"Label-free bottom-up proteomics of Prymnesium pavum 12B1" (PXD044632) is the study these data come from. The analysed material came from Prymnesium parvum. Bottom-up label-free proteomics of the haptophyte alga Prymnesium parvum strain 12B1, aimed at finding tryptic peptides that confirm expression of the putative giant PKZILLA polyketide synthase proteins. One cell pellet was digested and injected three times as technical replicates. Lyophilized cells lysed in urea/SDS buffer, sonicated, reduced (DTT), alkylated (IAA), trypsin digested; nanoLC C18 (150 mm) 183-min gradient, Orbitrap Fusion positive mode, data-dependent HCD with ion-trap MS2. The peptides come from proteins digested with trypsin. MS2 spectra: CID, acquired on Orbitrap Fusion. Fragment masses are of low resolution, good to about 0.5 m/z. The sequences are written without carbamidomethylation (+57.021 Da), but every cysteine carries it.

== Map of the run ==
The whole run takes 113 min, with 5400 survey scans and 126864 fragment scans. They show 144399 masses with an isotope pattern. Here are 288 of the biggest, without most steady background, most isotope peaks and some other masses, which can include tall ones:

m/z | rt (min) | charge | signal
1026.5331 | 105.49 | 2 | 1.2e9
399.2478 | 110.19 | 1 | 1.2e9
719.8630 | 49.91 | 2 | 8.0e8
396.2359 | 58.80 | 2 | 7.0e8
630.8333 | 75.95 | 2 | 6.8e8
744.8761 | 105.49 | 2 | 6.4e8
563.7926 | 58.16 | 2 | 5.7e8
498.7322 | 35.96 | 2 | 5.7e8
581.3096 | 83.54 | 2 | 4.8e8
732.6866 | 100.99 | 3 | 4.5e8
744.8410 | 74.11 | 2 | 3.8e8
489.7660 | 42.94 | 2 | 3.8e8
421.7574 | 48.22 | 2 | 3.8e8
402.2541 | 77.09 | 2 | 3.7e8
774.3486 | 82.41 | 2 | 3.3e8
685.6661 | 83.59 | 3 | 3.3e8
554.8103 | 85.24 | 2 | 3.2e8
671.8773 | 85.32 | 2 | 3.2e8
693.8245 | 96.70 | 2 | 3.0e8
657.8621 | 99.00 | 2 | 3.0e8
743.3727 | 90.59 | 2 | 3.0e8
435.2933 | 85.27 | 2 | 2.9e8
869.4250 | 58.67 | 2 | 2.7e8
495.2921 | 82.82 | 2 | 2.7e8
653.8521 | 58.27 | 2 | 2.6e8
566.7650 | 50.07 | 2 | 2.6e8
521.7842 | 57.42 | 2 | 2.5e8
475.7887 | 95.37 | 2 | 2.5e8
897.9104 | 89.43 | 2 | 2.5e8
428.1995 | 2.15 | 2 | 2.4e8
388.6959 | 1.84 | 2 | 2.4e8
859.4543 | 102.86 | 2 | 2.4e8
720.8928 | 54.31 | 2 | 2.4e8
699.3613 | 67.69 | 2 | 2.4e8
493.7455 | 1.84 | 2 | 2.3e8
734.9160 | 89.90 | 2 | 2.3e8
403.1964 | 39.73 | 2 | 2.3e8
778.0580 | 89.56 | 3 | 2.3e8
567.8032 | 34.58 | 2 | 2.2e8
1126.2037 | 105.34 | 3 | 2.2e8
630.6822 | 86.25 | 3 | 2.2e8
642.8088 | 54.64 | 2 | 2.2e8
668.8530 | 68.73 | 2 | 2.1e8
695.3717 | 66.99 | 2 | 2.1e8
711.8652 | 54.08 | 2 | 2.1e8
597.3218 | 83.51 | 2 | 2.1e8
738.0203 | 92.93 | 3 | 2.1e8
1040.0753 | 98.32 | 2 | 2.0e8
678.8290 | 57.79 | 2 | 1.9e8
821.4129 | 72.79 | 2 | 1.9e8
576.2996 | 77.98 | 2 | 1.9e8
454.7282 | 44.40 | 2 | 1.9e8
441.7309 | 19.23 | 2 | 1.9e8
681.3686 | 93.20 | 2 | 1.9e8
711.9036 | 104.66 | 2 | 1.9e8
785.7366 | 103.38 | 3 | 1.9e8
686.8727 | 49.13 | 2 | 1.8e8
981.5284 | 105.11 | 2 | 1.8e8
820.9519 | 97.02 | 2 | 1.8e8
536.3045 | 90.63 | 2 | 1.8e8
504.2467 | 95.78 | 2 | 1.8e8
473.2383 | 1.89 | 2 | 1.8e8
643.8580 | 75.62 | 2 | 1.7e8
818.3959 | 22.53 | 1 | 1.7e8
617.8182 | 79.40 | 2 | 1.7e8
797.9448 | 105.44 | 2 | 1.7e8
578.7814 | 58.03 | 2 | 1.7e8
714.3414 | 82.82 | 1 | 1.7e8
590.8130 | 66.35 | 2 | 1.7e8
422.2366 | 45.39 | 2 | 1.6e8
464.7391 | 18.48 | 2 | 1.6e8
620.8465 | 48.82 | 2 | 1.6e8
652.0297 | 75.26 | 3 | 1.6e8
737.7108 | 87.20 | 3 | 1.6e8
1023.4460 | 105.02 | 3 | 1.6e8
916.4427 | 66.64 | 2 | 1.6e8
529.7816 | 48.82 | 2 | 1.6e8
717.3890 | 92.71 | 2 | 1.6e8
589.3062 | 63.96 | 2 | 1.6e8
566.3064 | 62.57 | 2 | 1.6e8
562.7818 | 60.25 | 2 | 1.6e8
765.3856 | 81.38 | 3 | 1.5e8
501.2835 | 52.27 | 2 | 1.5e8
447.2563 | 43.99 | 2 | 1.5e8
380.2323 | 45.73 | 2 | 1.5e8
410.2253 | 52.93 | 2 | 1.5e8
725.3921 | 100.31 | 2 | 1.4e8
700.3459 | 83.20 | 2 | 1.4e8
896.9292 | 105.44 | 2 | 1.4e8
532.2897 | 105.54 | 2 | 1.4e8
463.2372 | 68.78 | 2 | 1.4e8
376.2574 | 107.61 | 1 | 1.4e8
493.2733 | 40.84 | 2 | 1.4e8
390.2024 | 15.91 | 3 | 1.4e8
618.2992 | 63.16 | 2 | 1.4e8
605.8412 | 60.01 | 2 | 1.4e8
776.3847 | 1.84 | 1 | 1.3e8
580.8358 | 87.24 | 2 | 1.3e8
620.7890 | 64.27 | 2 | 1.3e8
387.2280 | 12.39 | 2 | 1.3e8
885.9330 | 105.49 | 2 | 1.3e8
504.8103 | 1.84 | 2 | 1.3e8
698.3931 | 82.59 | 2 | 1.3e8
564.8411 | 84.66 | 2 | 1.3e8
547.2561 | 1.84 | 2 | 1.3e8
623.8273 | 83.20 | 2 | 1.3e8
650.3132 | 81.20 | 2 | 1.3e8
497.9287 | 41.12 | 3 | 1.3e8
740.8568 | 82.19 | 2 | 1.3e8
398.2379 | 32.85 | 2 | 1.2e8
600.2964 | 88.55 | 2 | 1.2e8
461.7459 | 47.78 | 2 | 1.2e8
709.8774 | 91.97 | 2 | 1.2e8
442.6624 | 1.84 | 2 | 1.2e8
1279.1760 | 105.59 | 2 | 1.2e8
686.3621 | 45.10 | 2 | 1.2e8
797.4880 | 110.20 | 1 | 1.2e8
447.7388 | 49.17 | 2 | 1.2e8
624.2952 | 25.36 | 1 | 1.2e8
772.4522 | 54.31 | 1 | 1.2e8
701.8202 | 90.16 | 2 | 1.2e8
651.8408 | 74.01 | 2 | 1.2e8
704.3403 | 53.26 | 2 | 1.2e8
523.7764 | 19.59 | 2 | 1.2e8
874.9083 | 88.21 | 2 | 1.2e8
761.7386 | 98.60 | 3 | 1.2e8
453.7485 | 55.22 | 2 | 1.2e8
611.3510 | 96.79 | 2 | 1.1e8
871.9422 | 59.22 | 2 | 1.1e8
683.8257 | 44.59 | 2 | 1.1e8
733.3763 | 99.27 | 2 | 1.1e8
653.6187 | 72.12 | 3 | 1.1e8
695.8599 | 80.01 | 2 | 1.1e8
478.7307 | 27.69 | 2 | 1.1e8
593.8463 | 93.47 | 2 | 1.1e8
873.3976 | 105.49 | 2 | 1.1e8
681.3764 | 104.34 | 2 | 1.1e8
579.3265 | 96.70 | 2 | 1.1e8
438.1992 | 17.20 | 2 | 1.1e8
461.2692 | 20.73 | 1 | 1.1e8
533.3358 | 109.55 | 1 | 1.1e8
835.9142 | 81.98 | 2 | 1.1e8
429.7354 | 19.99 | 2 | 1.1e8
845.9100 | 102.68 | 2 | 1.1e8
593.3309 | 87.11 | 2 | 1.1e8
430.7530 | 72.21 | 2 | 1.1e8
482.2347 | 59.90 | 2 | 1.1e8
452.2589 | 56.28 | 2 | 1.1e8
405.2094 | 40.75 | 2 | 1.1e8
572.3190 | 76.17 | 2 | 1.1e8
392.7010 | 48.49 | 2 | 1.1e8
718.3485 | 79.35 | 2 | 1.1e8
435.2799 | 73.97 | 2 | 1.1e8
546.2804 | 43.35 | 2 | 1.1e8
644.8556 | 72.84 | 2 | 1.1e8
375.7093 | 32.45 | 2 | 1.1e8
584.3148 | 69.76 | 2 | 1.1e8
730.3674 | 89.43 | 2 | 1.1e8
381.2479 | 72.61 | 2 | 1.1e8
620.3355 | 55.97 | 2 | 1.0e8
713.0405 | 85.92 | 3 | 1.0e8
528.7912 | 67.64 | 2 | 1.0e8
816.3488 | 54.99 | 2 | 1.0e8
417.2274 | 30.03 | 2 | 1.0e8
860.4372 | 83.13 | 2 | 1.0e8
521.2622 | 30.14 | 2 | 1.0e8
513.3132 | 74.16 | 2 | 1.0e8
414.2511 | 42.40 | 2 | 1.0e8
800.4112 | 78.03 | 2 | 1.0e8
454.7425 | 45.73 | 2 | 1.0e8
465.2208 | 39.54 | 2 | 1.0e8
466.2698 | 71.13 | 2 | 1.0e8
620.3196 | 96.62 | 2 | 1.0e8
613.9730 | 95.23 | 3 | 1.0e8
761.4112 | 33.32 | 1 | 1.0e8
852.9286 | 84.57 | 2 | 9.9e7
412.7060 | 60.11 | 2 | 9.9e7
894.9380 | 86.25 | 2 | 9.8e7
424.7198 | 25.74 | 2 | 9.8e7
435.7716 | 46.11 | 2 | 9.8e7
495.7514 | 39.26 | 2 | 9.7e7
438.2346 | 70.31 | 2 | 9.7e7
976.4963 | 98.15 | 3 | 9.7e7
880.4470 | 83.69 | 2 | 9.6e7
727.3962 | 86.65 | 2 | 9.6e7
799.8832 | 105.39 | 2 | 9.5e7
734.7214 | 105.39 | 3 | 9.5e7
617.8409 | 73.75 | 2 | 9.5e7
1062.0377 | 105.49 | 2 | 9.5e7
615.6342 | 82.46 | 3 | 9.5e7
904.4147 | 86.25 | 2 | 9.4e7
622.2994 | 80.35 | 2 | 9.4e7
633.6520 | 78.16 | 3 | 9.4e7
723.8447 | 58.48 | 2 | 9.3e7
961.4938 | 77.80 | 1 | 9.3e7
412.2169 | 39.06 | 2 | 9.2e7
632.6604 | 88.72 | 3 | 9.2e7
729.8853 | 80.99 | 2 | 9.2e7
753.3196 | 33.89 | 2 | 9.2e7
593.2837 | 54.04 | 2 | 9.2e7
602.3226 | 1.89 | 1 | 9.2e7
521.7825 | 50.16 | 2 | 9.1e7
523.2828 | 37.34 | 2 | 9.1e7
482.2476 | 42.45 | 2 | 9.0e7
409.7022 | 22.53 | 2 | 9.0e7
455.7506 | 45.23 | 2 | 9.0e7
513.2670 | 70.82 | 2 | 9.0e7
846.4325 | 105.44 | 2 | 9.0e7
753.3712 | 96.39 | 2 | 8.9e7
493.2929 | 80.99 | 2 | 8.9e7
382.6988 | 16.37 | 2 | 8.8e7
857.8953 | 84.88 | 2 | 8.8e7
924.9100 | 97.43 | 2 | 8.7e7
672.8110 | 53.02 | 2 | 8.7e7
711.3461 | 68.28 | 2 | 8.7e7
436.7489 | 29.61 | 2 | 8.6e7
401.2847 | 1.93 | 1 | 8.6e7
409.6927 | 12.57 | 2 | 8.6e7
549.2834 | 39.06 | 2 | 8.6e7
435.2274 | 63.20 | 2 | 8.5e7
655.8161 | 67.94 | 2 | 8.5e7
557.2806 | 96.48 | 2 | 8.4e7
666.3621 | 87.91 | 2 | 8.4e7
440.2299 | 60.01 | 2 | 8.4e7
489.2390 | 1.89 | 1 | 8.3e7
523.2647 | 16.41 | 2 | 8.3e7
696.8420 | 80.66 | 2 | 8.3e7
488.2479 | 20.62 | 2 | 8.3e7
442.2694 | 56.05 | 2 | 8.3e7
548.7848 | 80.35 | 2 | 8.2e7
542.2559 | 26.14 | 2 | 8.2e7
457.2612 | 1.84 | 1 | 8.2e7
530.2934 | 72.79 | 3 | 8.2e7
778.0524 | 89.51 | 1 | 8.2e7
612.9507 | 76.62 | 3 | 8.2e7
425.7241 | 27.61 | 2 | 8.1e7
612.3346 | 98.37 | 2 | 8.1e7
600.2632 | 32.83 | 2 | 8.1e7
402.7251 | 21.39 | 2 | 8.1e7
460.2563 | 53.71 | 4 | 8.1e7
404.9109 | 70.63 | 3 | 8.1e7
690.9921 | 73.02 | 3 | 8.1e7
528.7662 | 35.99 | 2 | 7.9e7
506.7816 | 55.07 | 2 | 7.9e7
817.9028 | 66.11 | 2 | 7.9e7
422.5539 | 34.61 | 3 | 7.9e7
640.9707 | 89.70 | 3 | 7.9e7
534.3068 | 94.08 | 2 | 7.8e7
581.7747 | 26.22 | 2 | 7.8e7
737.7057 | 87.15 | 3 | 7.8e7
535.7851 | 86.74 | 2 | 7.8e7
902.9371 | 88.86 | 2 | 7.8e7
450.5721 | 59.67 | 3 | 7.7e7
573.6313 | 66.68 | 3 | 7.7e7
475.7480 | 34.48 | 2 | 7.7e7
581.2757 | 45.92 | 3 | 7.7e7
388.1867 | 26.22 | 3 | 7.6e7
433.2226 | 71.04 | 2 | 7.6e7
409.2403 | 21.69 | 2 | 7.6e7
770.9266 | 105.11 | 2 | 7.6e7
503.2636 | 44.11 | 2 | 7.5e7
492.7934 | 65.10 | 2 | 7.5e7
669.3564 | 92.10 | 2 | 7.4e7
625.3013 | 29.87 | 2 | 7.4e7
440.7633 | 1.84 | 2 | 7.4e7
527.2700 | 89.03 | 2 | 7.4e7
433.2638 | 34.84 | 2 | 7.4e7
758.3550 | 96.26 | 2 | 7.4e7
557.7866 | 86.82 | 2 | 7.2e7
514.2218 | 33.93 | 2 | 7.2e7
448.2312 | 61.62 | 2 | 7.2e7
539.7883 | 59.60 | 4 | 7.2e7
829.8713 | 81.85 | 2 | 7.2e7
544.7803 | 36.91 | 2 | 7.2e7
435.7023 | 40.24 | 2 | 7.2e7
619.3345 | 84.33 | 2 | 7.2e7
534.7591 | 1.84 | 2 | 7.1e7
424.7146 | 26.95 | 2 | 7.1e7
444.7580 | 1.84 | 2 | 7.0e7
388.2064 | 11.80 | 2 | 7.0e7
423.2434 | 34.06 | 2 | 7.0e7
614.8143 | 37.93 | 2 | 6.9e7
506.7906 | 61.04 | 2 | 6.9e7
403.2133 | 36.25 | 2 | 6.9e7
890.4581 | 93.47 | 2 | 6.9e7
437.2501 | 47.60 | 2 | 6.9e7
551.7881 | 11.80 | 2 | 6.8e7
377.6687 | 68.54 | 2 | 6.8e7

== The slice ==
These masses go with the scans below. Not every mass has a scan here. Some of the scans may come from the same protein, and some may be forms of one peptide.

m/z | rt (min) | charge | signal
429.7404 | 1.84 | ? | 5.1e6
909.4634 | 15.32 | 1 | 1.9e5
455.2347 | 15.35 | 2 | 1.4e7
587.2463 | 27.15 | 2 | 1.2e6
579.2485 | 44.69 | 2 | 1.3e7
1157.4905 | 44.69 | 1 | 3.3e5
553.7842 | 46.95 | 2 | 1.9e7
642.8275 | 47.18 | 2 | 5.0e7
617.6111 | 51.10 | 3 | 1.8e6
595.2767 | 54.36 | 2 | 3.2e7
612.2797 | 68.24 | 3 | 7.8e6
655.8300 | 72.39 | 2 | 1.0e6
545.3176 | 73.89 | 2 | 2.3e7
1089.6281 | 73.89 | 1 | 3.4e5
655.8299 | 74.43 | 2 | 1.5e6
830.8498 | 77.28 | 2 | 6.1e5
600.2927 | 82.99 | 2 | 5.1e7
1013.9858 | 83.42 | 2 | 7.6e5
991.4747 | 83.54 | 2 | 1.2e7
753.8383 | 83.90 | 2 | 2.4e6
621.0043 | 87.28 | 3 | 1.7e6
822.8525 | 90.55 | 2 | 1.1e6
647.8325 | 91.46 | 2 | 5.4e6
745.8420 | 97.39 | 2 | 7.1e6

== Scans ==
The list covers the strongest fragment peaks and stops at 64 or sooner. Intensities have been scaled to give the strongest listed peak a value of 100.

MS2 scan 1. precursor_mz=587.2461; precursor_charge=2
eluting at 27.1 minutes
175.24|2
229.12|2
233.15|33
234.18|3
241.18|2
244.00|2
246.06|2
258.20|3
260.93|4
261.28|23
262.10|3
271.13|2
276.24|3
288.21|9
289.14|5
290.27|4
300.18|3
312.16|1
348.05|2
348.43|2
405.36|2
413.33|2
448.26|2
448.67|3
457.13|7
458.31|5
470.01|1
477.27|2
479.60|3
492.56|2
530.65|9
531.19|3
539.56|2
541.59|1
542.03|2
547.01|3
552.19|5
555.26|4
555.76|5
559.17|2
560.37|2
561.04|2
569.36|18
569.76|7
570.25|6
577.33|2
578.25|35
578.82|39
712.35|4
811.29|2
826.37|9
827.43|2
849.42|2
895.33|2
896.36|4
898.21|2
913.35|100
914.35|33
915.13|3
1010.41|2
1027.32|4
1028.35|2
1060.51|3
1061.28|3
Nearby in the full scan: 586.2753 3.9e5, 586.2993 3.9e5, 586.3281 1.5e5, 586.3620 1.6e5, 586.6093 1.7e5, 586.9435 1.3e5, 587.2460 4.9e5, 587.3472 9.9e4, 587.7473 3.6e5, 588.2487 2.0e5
Peak annotations:
y2	276.24
y4	552.19
y5	712.35
y6	826.37
y7	913.35
y8	1060.51
y8(2+)	530.65
b2	261.28
b8	1027.32
y2-H2O	258.20
y7-NH3	896.36
b8-NH3	1010.41
a2	233.15
precursor-H2O(2+)	578.25
y6 13C	827.43
y7 13C	914.35
b8 13C	1028.35
Putative peptide: IFSNCM[Oxidation]EEK [99%]

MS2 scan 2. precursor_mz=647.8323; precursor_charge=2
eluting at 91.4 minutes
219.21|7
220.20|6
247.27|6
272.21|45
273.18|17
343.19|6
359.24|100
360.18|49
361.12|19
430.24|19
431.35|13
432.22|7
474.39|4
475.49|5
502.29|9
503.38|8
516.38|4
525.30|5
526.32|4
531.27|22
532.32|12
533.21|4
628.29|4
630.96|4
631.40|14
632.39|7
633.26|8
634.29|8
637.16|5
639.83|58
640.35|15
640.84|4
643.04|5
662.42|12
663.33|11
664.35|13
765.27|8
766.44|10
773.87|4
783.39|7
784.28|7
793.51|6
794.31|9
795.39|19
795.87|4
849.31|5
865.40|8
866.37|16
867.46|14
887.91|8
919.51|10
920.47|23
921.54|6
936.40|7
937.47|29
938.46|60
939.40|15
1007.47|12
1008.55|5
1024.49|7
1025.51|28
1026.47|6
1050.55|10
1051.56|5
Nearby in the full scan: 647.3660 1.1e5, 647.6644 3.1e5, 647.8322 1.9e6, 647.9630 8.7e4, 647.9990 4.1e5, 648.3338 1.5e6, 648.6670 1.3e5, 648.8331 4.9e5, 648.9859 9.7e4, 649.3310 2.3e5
Peak annotations:
y2	272.21
y3	359.24
y4	430.24
y5	531.27
y6	662.42
y7	793.51
b2	247.27
b5	502.29
b6	633.26
b8	865.40
b9	936.40
a2	219.21
a5	474.39
Putative peptide: VFLAAMMTASPR [99%]

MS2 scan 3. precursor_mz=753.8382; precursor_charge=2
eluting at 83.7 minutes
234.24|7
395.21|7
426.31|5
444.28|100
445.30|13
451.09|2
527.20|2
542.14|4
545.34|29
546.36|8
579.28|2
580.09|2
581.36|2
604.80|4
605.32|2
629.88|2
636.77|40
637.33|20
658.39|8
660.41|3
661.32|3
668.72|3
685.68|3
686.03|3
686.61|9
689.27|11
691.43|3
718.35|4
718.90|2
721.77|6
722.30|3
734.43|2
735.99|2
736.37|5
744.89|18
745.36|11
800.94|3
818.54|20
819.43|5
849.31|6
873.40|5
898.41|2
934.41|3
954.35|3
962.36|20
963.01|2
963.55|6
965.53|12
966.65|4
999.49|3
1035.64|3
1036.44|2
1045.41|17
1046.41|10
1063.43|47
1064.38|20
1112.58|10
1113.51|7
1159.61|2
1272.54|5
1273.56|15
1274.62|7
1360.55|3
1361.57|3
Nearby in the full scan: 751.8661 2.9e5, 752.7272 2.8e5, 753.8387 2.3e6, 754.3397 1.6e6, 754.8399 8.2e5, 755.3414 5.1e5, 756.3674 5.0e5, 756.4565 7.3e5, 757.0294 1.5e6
Peak annotations:
y2	234.24
y4	444.28
y5	545.34
y6	658.39
y7	818.54
y8	965.53
y9	1112.58
y10	1272.54
y10(2+)	636.77
y11(2+)	718.35
b3	395.21
b4	542.14
b5	689.27
b6	849.31
b7	962.36
b8	1063.43
b10	1273.56
b11	1360.55
y4-H2O	426.31
b8-H2O	1045.41
a5	661.32
a7	934.41
precursor-H2O(2+)	744.89
y4 13C	445.30
y5 13C	546.36
y7 13C	819.43
y8 13C	966.65
b8-H2O 13C	1046.41
b8 13C	1064.38
y9 13C	1113.51
b10 13C	1274.62
b11 13C	1361.57
Putative peptide: AYCM[Oxidation]FCLTPISK [99%]

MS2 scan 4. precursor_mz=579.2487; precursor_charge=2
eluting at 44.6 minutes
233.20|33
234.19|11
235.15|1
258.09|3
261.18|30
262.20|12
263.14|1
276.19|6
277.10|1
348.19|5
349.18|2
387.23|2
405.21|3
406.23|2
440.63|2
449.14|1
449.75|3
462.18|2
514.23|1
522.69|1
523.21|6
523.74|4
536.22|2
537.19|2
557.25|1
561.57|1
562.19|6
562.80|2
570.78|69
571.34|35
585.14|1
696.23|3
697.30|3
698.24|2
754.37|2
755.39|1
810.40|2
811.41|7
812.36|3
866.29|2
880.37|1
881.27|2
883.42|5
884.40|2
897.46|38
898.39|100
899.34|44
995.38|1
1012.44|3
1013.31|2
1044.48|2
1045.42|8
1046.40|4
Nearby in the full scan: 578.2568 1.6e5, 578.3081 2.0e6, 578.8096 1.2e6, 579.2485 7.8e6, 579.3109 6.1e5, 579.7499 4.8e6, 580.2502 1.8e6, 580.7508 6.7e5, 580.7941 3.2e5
Against scan 1, this peptide measures about 15.99 Da lighter. The peaks in common include scan 1's b2 and y2. Moved by the same mass: scan 1's y5 to 696.23, y6 to 810.40, y7 to 897.46, y8 to 1044.48.
Peak annotations:
y2	276.19
y3	405.21
y5	696.23
y6	810.40
y7	897.46
y8	1044.48
b2	261.18
b3	348.19
b4	462.18
y2-H2O	258.09
y3-H2O	387.23
a2	233.20
Putative peptide: IFSNCMEEK [99%]

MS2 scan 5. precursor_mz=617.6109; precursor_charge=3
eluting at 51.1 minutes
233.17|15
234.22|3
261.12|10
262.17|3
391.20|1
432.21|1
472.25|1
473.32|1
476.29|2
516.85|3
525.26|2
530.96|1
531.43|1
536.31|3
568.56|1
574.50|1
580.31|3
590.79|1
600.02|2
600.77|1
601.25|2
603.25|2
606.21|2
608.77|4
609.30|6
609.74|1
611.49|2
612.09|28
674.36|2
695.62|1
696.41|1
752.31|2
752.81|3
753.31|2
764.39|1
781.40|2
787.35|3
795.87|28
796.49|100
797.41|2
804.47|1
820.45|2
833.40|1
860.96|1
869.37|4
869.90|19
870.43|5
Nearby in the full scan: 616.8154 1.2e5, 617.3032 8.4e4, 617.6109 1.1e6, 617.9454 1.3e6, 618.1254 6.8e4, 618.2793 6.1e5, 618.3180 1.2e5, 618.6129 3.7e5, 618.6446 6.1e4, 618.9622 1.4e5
Peak annotations:
y13(2+)	795.87
y14(2+)	869.37
b2	261.12
a2	233.17
Putative peptide: IFSNCM[Oxidation]EEKYDAVTK [90%]

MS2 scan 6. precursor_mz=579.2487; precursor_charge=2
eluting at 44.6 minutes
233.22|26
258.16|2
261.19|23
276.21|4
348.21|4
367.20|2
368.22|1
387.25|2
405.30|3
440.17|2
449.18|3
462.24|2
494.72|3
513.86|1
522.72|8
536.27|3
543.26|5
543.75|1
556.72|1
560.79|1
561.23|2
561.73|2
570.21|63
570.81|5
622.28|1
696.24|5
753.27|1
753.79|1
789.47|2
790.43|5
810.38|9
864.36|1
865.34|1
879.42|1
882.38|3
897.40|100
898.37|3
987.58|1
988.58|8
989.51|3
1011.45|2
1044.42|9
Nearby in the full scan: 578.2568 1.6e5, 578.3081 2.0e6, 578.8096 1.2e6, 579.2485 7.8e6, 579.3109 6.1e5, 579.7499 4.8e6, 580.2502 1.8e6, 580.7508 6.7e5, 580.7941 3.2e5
Same precursor as scan 4 and at about the same time. The peaks in common include scan 4's b3, b4, y2, y3, y5, y6, y7 and y8.
Peak annotations:
y2	276.21
y3	405.30
y4	536.27
y5	696.24
y6	810.38
y7	897.40
y7(2+)	449.18
y8	1044.42
y8(2+)	522.72
b2	261.19
b3	348.21
b4	462.24
b5	622.28
b7	882.38
b8	1011.45
a2	233.22
precursor-H2O(2+)	570.21
y7 13C	898.37
Putative peptide: IFSNCMEEK [99%]

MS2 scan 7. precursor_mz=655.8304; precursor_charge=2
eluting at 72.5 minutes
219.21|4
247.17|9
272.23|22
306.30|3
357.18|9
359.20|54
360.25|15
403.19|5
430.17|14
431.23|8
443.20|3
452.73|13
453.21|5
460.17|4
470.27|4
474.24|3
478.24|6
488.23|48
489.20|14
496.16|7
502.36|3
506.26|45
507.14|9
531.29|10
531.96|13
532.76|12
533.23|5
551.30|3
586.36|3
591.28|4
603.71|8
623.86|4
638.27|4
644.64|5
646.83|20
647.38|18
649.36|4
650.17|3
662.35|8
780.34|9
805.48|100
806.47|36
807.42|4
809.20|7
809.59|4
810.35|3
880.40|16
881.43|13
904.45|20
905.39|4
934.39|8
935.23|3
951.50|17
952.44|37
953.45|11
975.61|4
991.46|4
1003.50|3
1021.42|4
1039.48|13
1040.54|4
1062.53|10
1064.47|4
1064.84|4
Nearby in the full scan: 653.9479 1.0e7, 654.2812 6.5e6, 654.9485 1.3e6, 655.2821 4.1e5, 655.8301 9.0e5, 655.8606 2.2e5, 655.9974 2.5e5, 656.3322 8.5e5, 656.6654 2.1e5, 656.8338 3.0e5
Compared with scan 2, the neutral mass is about 16.00 Da heavier. Shared peaks include scan 2's b2, b5, y2, y3, y4, y5 and y6. Shifted by that mass: scan 2's b6 to 649.36, b8 to 881.43, b9 to 952.44.
Peak annotations:
y2	272.23
y3	359.20
y4	430.17
y5	531.29
y6	662.35
y8	880.40
y9	951.50
y10	1064.47
b2	247.17
b3	360.25
b4	431.23
b5	502.36
b6	649.36
b7	780.34
b8	881.43
b9	952.44
b10	1039.48
b10-H2O	1021.42
a2	219.21
a4	403.19
a5	474.24
precursor-H2O(2+)	646.83
b9 13C	953.45
b10 13C	1040.54
Putative peptide: VFLAAM[Oxidation]MTASPR [99%]

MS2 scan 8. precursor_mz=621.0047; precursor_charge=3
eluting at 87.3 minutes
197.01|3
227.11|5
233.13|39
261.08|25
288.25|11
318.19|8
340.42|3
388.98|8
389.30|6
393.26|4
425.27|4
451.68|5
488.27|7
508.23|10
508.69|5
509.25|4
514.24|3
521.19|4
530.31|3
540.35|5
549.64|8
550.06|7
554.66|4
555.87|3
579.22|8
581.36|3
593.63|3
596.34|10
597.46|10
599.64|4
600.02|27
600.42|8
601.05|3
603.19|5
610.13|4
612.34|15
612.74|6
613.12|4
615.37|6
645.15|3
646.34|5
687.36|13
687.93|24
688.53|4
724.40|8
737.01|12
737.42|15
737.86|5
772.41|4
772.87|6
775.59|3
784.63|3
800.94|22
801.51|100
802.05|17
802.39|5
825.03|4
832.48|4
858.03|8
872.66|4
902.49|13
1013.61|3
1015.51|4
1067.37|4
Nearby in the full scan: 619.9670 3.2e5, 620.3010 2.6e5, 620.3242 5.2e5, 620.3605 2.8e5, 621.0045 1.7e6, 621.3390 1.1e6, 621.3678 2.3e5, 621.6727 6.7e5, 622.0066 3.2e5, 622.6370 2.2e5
Peak annotations:
y2	288.25
y4	530.31
y7	902.49
y12(2+)	687.36
y13(2+)	737.42
y14(2+)	772.41
y15(2+)	800.94
b2	261.08
b3	318.19
b4	389.30
b5	488.27
b12-H2O(2+)	600.02
a2	233.13
Putative peptide: M[Oxidation]LGAVGVTLTKEDLELR [99%]

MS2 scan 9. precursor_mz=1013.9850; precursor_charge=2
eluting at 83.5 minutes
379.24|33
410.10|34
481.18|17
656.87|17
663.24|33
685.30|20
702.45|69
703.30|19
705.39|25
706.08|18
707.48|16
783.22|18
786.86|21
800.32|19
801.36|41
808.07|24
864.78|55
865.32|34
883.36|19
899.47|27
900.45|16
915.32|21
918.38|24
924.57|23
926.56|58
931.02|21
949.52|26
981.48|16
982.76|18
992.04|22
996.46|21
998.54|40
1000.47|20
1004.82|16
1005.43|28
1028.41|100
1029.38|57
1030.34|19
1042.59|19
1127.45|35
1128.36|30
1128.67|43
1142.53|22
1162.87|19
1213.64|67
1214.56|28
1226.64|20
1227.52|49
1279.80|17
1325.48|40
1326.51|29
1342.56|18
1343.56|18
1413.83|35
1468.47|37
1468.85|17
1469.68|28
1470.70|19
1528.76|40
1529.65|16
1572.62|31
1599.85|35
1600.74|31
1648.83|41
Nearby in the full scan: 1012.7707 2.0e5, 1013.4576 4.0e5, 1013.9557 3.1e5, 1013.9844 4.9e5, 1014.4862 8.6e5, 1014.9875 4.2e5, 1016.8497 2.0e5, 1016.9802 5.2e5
Peak annotations:
y3	379.24
y6	702.45
y8	926.56
y10	1142.53
y11	1213.64
y12	1342.56
y13	1413.83
y13(2+)	707.48
y14	1528.76
y15	1599.85
b7	685.30
b13	1325.48
b16	1648.83
b5-H2O	481.18
y6 13C	703.30
y11 13C	1214.56
b13 13C	1326.51
y12 13C	1343.56
y14 13C	1529.65
y15 13C	1600.74
Putative peptide: [Formyl]-QGTIADAEATDSHPIITMK [70%]

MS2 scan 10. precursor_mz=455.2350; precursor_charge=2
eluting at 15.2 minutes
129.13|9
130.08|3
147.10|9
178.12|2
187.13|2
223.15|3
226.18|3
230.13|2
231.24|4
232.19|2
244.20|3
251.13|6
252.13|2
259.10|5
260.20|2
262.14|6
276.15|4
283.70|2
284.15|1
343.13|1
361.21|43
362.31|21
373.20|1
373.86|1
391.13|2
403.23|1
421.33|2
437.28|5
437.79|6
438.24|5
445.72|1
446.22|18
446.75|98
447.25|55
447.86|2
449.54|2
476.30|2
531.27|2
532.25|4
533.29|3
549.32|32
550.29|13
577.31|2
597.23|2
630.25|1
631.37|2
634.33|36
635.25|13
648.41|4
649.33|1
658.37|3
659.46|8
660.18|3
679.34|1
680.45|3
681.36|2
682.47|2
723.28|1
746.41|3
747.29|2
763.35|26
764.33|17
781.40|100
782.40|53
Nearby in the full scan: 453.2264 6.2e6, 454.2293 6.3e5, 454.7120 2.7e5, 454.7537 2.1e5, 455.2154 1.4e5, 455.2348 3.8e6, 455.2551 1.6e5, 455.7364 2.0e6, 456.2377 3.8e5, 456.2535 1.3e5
Peak annotations:
y1	147.10
y2	262.14
y3	361.21
y6	634.33
y7	781.40
b2	276.15
b5	549.32
b6	648.41
b7	763.35
y1-H2O	129.13
y2-H2O	244.20
b2-NH3	259.10
b5-NH3	532.25
b7-NH3	746.41
precursor-H2O(2+)	446.22
b5 13C	550.29
y6 13C	635.25
b6 13C	649.33
y7 13C	782.40
Putative peptide: KFGTDVDK [99%]

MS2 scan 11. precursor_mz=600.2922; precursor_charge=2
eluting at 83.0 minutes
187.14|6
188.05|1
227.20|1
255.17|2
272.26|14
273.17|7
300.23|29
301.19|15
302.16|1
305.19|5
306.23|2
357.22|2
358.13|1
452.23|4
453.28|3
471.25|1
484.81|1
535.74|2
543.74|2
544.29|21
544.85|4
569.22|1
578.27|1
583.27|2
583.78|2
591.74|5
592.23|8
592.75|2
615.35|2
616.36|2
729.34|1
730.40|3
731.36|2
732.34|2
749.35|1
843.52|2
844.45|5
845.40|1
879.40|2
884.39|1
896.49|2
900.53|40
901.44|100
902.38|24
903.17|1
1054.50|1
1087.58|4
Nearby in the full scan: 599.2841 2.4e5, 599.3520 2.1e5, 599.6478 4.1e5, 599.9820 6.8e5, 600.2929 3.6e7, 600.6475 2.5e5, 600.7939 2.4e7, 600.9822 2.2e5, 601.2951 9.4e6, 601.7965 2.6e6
Peak annotations:
y3	305.19
y4	452.23
y8	900.53
y9(2+)	543.74
b2	300.23
b6-H2O	730.40
a2	272.26
Putative peptide: LWGNNYFSAK [99%]

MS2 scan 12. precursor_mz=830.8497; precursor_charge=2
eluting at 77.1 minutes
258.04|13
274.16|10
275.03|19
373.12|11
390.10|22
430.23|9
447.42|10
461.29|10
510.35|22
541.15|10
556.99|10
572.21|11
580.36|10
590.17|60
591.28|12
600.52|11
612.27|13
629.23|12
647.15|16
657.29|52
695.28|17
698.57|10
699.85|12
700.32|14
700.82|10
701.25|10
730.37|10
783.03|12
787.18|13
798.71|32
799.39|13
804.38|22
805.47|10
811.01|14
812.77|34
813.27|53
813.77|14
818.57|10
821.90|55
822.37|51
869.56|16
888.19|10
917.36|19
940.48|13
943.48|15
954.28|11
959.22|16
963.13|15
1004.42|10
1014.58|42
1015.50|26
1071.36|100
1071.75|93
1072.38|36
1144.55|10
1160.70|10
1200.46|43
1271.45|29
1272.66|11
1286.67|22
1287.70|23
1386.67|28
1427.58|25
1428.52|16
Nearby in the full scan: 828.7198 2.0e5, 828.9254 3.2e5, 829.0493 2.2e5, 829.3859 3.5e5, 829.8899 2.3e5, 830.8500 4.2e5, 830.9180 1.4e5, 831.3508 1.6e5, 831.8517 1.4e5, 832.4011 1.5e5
Peak annotations:
y4	510.35
y5	657.29
y6	804.38
y7	917.36
y8	1014.58
y9	1071.36
y10	1200.46
y11	1271.45
y12	1386.67
b2	275.03
b3	390.10
b4	461.29
b5	590.17
b6	647.15
b9	1004.42
b12	1427.58
b2-NH3	258.04
b3-NH3	373.12
b5-H2O	572.21
b6-H2O	629.23
precursor-H2O(2+)	821.90
b5 13C	591.28
y6 13C	805.47
y8 13C	1015.50
b12 13C	1428.52
Putative peptide: NCDAEGPLM[Oxidation]M[Oxidation]YISK [99%]

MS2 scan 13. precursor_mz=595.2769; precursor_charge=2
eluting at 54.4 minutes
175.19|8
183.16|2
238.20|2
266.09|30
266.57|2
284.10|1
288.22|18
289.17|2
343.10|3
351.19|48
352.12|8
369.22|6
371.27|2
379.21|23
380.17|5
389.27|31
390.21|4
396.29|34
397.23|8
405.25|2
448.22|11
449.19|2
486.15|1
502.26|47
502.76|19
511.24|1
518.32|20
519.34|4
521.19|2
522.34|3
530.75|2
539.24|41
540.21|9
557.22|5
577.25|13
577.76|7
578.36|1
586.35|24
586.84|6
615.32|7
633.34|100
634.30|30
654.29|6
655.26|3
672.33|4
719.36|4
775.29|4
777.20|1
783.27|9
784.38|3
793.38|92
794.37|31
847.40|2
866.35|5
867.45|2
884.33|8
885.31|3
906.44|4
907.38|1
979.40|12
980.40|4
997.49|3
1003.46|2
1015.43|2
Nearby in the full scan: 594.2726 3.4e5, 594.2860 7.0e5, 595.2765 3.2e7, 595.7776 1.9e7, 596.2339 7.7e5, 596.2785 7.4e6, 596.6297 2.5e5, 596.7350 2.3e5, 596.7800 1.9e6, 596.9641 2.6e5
Peak annotations:
y1	175.19
y2	288.22
y3	389.27
y4	518.32
y5	633.34
y6	793.38
y7	906.44
y8	1003.46
y8(2+)	502.26
y9(2+)	530.75
b3	284.10
b5	557.22
b6	672.33
b9	1015.43
y3-H2O	371.27
y5-H2O	615.32
y6-H2O	775.29
b3-H2O	266.09
b4-H2O	379.21
b5-H2O	539.24
b6-H2O	654.29
b7-H2O	783.27
b8-H2O	884.33
b9-H2O	997.49
a4	369.22
precursor-H2O(2+)	586.35
y3 13C	390.21
y4 13C	519.34
b5-H2O 13C	540.21
y5 13C	634.30
b6-H2O 13C	655.26
b7-H2O 13C	784.38
y6 13C	794.37
b8-H2O 13C	885.31
y7 13C	907.38
Putative peptide: EGPLCDETLR [99%]

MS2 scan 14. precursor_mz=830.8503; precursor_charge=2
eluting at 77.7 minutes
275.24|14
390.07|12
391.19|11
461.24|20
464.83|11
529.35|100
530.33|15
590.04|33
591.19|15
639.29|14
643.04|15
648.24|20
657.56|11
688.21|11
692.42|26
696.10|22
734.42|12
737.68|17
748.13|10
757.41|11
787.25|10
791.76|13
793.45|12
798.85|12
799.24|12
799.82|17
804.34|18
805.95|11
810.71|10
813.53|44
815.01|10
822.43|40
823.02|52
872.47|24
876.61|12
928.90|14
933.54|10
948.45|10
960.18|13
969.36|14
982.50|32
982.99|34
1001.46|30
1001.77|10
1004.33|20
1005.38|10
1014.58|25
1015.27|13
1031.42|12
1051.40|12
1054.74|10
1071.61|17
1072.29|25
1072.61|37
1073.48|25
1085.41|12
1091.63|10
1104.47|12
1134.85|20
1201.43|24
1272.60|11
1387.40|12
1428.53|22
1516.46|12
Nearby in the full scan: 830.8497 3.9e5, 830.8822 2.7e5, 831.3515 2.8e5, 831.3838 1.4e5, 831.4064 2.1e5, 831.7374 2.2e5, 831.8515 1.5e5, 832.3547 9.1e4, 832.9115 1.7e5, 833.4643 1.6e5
The same precursor as scan 12. Shared peaks include scan 12's b3, b4, b5, b9, y5, y6, y8 and y9.
Peak annotations:
y5	657.56
y6	804.34
y8	1014.58
y9	1071.61
b2	275.24
b3	390.07
b4	461.24
b5	590.04
b9	1004.33
y5-H2O	639.29
b5 13C	591.19
b9 13C	1005.38
Putative peptide: NCDAEGPLM[Oxidation]M[Oxidation]YISK [99%]

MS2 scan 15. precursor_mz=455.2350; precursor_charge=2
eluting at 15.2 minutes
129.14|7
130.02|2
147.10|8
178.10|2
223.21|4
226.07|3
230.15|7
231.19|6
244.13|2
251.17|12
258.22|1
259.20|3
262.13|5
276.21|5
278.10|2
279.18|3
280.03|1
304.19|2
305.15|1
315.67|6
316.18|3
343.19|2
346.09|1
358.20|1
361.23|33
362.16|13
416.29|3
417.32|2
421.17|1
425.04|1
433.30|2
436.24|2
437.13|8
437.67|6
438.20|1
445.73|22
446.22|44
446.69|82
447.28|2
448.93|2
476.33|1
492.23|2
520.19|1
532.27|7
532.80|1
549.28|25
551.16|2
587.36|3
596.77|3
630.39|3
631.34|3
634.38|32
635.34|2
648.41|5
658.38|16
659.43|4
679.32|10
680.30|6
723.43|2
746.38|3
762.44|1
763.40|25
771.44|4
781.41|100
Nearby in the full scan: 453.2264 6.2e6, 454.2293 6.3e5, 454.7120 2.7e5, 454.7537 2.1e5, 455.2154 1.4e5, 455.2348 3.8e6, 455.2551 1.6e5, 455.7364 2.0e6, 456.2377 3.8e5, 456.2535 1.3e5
The same precursor as scan 10 and at about the same time. Shared peaks include that scan's b5, b6, b7, y1, y2, y3, y6 and y7.
Peak annotations:
y1	147.10
y2	262.13
y3	361.23
y6	634.38
y7	781.41
b2	276.21
b5	549.28
b6	648.41
b7	763.40
y1-H2O	129.14
y2-H2O	244.13
b2-NH3	259.20
b3-NH3	316.18
b4-H2O	416.29
b5-NH3	532.27
b6-H2O	630.39
b7-NH3	746.38
precursor-H2O(2+)	446.69
y6 13C	635.34
Putative peptide: KFGTDVDK [99%]

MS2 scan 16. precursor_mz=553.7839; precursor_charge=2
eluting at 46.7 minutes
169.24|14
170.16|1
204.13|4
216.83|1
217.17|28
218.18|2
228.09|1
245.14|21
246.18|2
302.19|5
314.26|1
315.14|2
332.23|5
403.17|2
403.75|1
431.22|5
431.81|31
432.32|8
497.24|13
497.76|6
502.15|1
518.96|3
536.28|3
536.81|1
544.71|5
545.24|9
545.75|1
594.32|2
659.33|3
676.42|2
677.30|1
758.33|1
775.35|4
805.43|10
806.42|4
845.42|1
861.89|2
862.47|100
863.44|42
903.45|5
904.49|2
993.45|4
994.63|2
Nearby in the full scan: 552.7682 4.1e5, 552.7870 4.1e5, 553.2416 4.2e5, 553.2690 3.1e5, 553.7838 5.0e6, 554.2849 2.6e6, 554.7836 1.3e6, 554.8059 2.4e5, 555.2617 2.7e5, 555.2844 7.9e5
Peak annotations:
y2	204.13
y3	332.23
y4	431.22
y7	805.43
y7(2+)	403.17
y8	862.47
y8(2+)	431.81
y9	993.45
y9(2+)	497.24
b2	245.14
b3	302.19
b6	676.42
b7	775.35
b8	903.45
b6-NH3	659.33
a2	217.17
precursor-H2O(2+)	544.71
b6 13C	677.30
y7 13C	806.42
y8 13C	863.44
b8 13C	904.49
y9 13C	994.63
Putative peptide: IMGPNYVQGK [99%]

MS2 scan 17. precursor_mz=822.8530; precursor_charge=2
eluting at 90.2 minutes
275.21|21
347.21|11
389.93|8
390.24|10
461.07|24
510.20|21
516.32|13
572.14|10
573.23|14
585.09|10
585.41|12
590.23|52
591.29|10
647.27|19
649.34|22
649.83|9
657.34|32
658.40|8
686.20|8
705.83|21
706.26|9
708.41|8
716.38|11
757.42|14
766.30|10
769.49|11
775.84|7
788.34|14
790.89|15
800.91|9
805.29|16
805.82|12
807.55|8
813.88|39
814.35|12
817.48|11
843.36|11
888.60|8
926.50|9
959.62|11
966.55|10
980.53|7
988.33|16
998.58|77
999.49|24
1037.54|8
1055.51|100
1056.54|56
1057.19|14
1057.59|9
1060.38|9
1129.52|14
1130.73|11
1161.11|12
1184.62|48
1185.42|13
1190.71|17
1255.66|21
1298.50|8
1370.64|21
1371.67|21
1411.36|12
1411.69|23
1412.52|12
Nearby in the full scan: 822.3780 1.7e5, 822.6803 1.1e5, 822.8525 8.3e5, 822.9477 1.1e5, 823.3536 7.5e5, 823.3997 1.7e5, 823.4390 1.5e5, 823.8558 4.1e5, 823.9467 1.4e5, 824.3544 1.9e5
Relative to scan 12, the neutral mass is about 15.99 Da lighter. The peaks in common include that scan's b2, b3, b4, b5, b6, y4 and y5. Shifted by that mass: that scan's b9 to 988.33, b12 to 1411.69, y6 to 788.34, y8 to 998.58, y9 to 1055.51.
Peak annotations:
y3	347.21
y4	510.20
y5	657.34
y6	788.34
y8	998.58
y9	1055.51
y10	1184.62
y11	1255.66
y12	1370.64
y12(2+)	686.20
b2	275.21
b3	390.24
b4	461.07
b5	590.23
b6	647.27
b9	988.33
b11	1298.50
b12	1411.69
y8-H2O	980.53
y9-H2O	1037.54
b5-H2O	572.14
b5-NH3	573.23
precursor-H2O(2+)	813.88
b5 13C	591.29
y5 13C	658.40
y8 13C	999.49
y9 13C	1056.54
y10 13C	1185.42
y12 13C	1371.67
b12 13C	1412.52
Putative peptide: NCDAEGPLMM[Oxidation]YISK [98%]

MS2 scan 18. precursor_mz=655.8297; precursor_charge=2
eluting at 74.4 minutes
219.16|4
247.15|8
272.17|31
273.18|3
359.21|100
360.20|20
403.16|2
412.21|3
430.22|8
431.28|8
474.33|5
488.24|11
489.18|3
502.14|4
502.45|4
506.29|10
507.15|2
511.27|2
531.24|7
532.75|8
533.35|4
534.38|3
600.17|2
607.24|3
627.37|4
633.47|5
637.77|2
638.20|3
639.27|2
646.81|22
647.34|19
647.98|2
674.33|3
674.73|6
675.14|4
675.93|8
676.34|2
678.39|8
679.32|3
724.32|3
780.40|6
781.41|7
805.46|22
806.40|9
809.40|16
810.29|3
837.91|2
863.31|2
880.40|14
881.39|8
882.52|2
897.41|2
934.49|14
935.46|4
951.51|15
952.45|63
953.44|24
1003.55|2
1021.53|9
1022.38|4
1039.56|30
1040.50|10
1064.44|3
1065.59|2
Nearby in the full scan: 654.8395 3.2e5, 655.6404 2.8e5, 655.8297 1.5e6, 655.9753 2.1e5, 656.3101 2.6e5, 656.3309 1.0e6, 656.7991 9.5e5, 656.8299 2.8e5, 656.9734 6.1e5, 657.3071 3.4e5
Same precursor as scan 7, but 2 min later. A modification may sit on another residue here, which would move the fragments between the two sites. Shared peaks include scan 7's b10, y2, y3, y4, y5, y8, y9 and y10.
Peak annotations:
y2	272.17
y3	359.21
y4	430.22
y5	531.24
y6	678.39
y7	809.40
y8	880.40
y9	951.51
y10	1064.44
y10(2+)	532.75
b2	247.15
b3	360.20
b4	431.28
b5	502.45
b6	633.47
b7	780.40
b9	952.45
b10	1039.56
y4-H2O	412.21
b9-H2O	934.49
b10-H2O	1021.53
a2	219.16
a5	474.33
precursor-H2O(2+)	646.81
y6 13C	679.32
y7 13C	810.29
b9-H2O 13C	935.46
b9 13C	953.44
b10-H2O 13C	1022.38
b10 13C	1040.50
y10 13C	1065.59
Putative peptide: VFLAAMM[Oxidation]TASPR [95%]

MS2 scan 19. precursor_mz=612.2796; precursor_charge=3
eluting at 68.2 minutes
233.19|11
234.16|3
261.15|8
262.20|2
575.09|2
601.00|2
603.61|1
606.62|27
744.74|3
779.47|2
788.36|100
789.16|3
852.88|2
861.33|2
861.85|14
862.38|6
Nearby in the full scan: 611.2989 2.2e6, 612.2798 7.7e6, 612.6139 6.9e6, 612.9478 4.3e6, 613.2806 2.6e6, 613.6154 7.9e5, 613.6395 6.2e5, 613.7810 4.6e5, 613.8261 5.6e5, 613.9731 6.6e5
Peak annotations:
y14(2+)	861.85
b2	261.15
a2	233.19
precursor-H2O(3+)	606.62
Putative peptide: IFSNCMEEKYDAVTK [60%]

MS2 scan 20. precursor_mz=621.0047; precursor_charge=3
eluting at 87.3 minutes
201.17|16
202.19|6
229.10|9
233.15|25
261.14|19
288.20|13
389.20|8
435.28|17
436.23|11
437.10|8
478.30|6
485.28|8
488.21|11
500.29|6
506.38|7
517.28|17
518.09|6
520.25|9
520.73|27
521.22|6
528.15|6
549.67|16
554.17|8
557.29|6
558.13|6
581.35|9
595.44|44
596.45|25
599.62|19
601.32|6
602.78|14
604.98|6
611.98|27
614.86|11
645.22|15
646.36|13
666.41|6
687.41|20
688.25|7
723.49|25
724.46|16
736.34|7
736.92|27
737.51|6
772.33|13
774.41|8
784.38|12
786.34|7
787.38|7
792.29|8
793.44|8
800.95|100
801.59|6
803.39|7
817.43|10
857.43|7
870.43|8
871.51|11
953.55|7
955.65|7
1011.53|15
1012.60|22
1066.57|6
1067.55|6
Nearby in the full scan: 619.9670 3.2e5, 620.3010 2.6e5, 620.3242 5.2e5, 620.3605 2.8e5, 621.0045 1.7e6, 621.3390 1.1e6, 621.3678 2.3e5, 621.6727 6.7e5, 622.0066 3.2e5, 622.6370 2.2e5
Same precursor as scan 8 and at about the same time. The peaks in common include scan 8's b2, b4, b5, y2, y12(2+), y13(2+), y14(2+) and y15(2+).
Peak annotations:
y2	288.20
y5	645.22
y6	774.41
y12(2+)	687.41
y13(2+)	736.92
y14(2+)	772.33
y15(2+)	800.95
y16(2+)	857.43
b2	261.14
b4	389.20
b5	488.21
b13(2+)	666.41
b15(2+)	787.38
a2	233.15
a6	517.28
Putative peptide: M[Oxidation]LGAVGVTLTKEDLELR [99%]

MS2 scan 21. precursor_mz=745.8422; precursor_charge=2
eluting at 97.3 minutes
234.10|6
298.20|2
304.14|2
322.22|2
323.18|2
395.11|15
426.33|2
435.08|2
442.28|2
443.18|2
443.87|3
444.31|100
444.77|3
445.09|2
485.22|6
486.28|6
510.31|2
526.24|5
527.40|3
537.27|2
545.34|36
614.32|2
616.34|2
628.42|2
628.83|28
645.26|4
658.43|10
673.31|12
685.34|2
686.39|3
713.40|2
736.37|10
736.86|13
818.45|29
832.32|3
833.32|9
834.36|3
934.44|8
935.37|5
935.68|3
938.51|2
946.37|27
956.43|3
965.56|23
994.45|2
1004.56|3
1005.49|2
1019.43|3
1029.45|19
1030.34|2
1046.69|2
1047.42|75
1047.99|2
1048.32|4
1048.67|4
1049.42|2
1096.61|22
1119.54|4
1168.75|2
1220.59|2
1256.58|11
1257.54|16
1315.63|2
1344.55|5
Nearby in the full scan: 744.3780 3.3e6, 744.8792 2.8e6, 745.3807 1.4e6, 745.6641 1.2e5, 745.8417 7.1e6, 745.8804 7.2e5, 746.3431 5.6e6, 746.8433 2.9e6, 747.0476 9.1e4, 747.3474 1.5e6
Against scan 3, this peptide measures about 15.99 Da lighter. Shared peaks include that scan's b3, y2, y4, y5, y6, y7 and y8. Moved by the same mass: scan 3's b4 to 526.24, b5 to 673.31, b6 to 833.32, b7 to 946.37, b8 to 1047.42.
Peak annotations:
y2	234.10
y4	444.31
y5	545.34
y6	658.43
y7	818.45
y8	965.56
y9	1096.61
y10	1256.58
y10(2+)	628.83
b3	395.11
b4	526.24
b5	673.31
b6	833.32
b7	946.37
b8	1047.42
b10	1257.54
b11	1344.55
y4-H2O	426.33
b8-H2O	1029.45
a5	645.26
a8	1019.43
precursor-H2O(2+)	736.86
b6 13C	834.36
b8-H2O 13C	1030.34
Putative peptide: AYCMFCLTPISK [99%]

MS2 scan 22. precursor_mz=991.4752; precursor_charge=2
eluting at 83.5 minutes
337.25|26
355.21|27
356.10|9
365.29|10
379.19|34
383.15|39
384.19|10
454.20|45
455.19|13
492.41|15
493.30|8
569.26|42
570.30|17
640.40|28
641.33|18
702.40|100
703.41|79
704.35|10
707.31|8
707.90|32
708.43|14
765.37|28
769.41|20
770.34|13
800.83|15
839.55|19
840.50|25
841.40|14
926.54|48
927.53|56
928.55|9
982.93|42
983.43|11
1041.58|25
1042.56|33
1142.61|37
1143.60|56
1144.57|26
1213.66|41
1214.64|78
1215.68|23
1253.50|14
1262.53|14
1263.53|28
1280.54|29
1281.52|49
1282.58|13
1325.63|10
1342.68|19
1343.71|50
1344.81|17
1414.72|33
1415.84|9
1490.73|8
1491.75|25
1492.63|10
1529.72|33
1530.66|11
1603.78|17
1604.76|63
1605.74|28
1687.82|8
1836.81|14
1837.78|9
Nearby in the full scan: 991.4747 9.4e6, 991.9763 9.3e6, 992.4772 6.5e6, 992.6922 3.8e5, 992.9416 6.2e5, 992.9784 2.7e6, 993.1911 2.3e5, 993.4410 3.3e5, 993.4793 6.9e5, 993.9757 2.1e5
Peak annotations:
y3	379.19
y4	492.41
y6	702.40
y7	839.55
y8	926.54
y9	1041.58
y10	1142.61
y11	1213.66
y12	1342.68
y13(2+)	707.31
b4	383.15
b5	454.20
b6	569.26
b7	640.40
b8	769.41
b9	840.50
b12	1143.60
b13	1280.54
b15	1490.73
b16	1603.78
y12-NH3	1325.63
b4-H2O	365.29
b13-H2O	1262.53
b13-NH3	1263.53
b17-NH3	1687.82
a4	355.21
precursor-H2O(2+)	982.93
precursor-NH3(2+)	983.43
b4 13C	384.19
b5 13C	455.19
b6 13C	570.30
b8 13C	770.34
b9 13C	841.40
b12 13C	1144.57
Putative peptide: [Gln->pyro-Glu]-QGTIADAEATDSHPIITMK [99%]

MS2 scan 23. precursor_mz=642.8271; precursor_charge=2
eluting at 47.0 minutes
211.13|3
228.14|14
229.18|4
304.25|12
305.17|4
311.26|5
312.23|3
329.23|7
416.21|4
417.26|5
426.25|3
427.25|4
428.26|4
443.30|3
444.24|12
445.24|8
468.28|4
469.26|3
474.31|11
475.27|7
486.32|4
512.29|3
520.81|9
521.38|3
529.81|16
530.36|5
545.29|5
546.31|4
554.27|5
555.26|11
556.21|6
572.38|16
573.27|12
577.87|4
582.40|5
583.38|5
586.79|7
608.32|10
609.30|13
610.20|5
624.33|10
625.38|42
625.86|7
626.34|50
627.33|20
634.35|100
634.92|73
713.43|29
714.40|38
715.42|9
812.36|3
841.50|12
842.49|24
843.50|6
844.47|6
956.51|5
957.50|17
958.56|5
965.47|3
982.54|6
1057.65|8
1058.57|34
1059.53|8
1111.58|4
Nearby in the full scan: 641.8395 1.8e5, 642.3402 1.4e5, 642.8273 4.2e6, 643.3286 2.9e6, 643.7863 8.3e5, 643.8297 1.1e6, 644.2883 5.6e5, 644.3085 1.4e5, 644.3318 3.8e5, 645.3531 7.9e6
Peak annotations:
y2	304.25
y3	417.26
y4	474.31
y5	545.29
y7	713.43
y8	841.50
y9	956.51
y10	1057.65
b2	228.14
b3	329.23
b4	444.24
b5	572.38
y6-H2O	624.33
b2-NH3	211.13
b3-H2O	311.26
b4-H2O	426.25
b4-NH3	427.25
b5-H2O	554.27
b5-NH3	555.26
b6-NH3	626.34
a4	416.21
y6-NH3 or b6-H2O	625.38
b6-NH3 13C	627.33
Putative peptide: LNTDQAPAGLER [99%]

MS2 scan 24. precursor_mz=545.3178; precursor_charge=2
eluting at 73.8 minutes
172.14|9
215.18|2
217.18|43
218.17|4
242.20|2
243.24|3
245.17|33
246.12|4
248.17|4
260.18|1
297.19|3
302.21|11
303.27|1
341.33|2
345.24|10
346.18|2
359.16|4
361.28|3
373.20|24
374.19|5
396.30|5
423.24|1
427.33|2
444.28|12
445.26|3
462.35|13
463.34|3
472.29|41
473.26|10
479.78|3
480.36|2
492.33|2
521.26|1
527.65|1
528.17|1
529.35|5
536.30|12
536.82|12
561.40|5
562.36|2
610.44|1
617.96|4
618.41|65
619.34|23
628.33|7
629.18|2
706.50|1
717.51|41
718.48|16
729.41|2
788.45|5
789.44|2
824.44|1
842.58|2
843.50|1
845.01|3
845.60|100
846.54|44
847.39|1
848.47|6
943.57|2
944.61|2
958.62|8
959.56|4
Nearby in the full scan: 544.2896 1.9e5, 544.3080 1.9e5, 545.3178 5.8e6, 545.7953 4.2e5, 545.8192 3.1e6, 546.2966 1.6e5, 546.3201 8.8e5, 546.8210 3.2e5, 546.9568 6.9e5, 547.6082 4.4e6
Peak annotations:
y2	248.17
y3	361.28
y4	462.35
y5	561.40
y6	618.41
y7	717.51
y8	788.45
y9	845.60
y10	958.62
y10(2+)	479.78
b2	245.17
b3	302.21
b4	373.20
b5	472.29
b6	529.35
b7	628.33
b8	729.41
b10	943.57
a2	217.18
a4	345.24
y4-H2O or a5	444.28
precursor-H2O(2+)	536.30
b4 13C	374.19
y4 13C	463.34
b5 13C	473.26
y5 13C	562.36
y6 13C	619.34
b7 13C	629.18
y7 13C	718.48
y8 13C	789.44
y9 13C	846.54
b10 13C	944.61
y10 13C	959.56
Putative peptide: MLGAVGVTLTK [99%]

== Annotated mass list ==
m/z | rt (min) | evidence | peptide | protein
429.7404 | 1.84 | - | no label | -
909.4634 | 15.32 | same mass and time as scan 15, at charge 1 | KFGTDVDK | Tr-type G domain-containing protein (A0AB34K9V7)
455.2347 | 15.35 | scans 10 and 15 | KFGTDVDK | Tr-type G domain-containing protein (A0AB34K9V7)
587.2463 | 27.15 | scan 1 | IFSNCM[Oxidation]EEK | Tr-type G domain-containing protein (A0AB34K9V7)
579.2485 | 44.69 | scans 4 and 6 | IFSNCMEEK | Tr-type G domain-containing protein (A0AB34K9V7)
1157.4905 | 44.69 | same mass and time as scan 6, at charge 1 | IFSNCMEEK | Tr-type G domain-containing protein (A0AB34K9V7)
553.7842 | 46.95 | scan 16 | IMGPNYVQGK | Tr-type G domain-containing protein (A0AB34K9V7)
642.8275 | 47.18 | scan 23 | LNTDQAPAGLER | Tr-type G domain-containing protein (A0AB34K9V7)
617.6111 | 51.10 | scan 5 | IFSNCM[Oxidation]EEKYDAVTK | Tr-type G domain-containing protein (A0AB34K9V7)
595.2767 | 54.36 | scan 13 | EGPLCDETLR | Tr-type G domain-containing protein (A0AB34K9V7)
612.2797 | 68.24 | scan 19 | IFSNCMEEKYDAVTK (uncertain) | Tr-type G domain-containing protein (A0AB34K9V7), if the peptide is right
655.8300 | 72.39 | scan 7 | VFLAAM[Oxidation]MTASPR | Tr-type G domain-containing protein (A0AB34K9V7)
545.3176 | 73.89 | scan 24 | MLGAVGVTLTK | Tr-type G domain-containing protein (A0AB34K9V7)
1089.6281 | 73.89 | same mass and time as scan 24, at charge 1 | MLGAVGVTLTK | Tr-type G domain-containing protein (A0AB34K9V7)
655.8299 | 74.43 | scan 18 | VFLAAMM[Oxidation]TASPR | Tr-type G domain-containing protein (A0AB34K9V7)
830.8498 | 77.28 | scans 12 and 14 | NCDAEGPLM[Oxidation]M[Oxidation]YISK | Tr-type G domain-containing protein (A0AB34K9V7)
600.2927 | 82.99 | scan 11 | LWGNNYFSAK | Tr-type G domain-containing protein (A0AB34K9V7)
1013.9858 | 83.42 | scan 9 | [Formyl]-QGTIADAEATDSHPIITMK (uncertain) | Tr-type G domain-containing protein (A0AB34K9V7), if the peptide is right
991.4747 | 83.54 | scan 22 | [Gln->pyro-Glu]-QGTIADAEATDSHPIITMK | Tr-type G domain-containing protein (A0AB34K9V7)
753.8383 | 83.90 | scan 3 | AYCM[Oxidation]FCLTPISK | Tr-type G domain-containing protein (A0AB34K9V7)
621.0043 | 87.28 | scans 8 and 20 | M[Oxidation]LGAVGVTLTKEDLELR | Tr-type G domain-containing protein (A0AB34K9V7)
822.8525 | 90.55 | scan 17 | NCDAEGPLMM[Oxidation]YISK | Tr-type G domain-containing protein (A0AB34K9V7)
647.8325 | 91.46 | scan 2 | VFLAAMMTASPR | Tr-type G domain-containing protein (A0AB34K9V7)
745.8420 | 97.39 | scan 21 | AYCMFCLTPISK | Tr-type G domain-containing protein (A0AB34K9V7)

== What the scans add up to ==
- Scans 1, 2, 3, 4, 5, 6, 7, 8, 10, 11, 12, 13, 14, 15, 16, 17, 18, 20, 21, 22, 23 and 24: 13 peptides of Tr-type G domain-containing protein (AB1Y20_000861, A0AB34K9V7). These scans cover residues 241-248, 253-262, 268-323, 379-392, 421-430, 474-492, 691-700 and 730-741 of its 861 residues. Scans 9 and 19 may belong here too.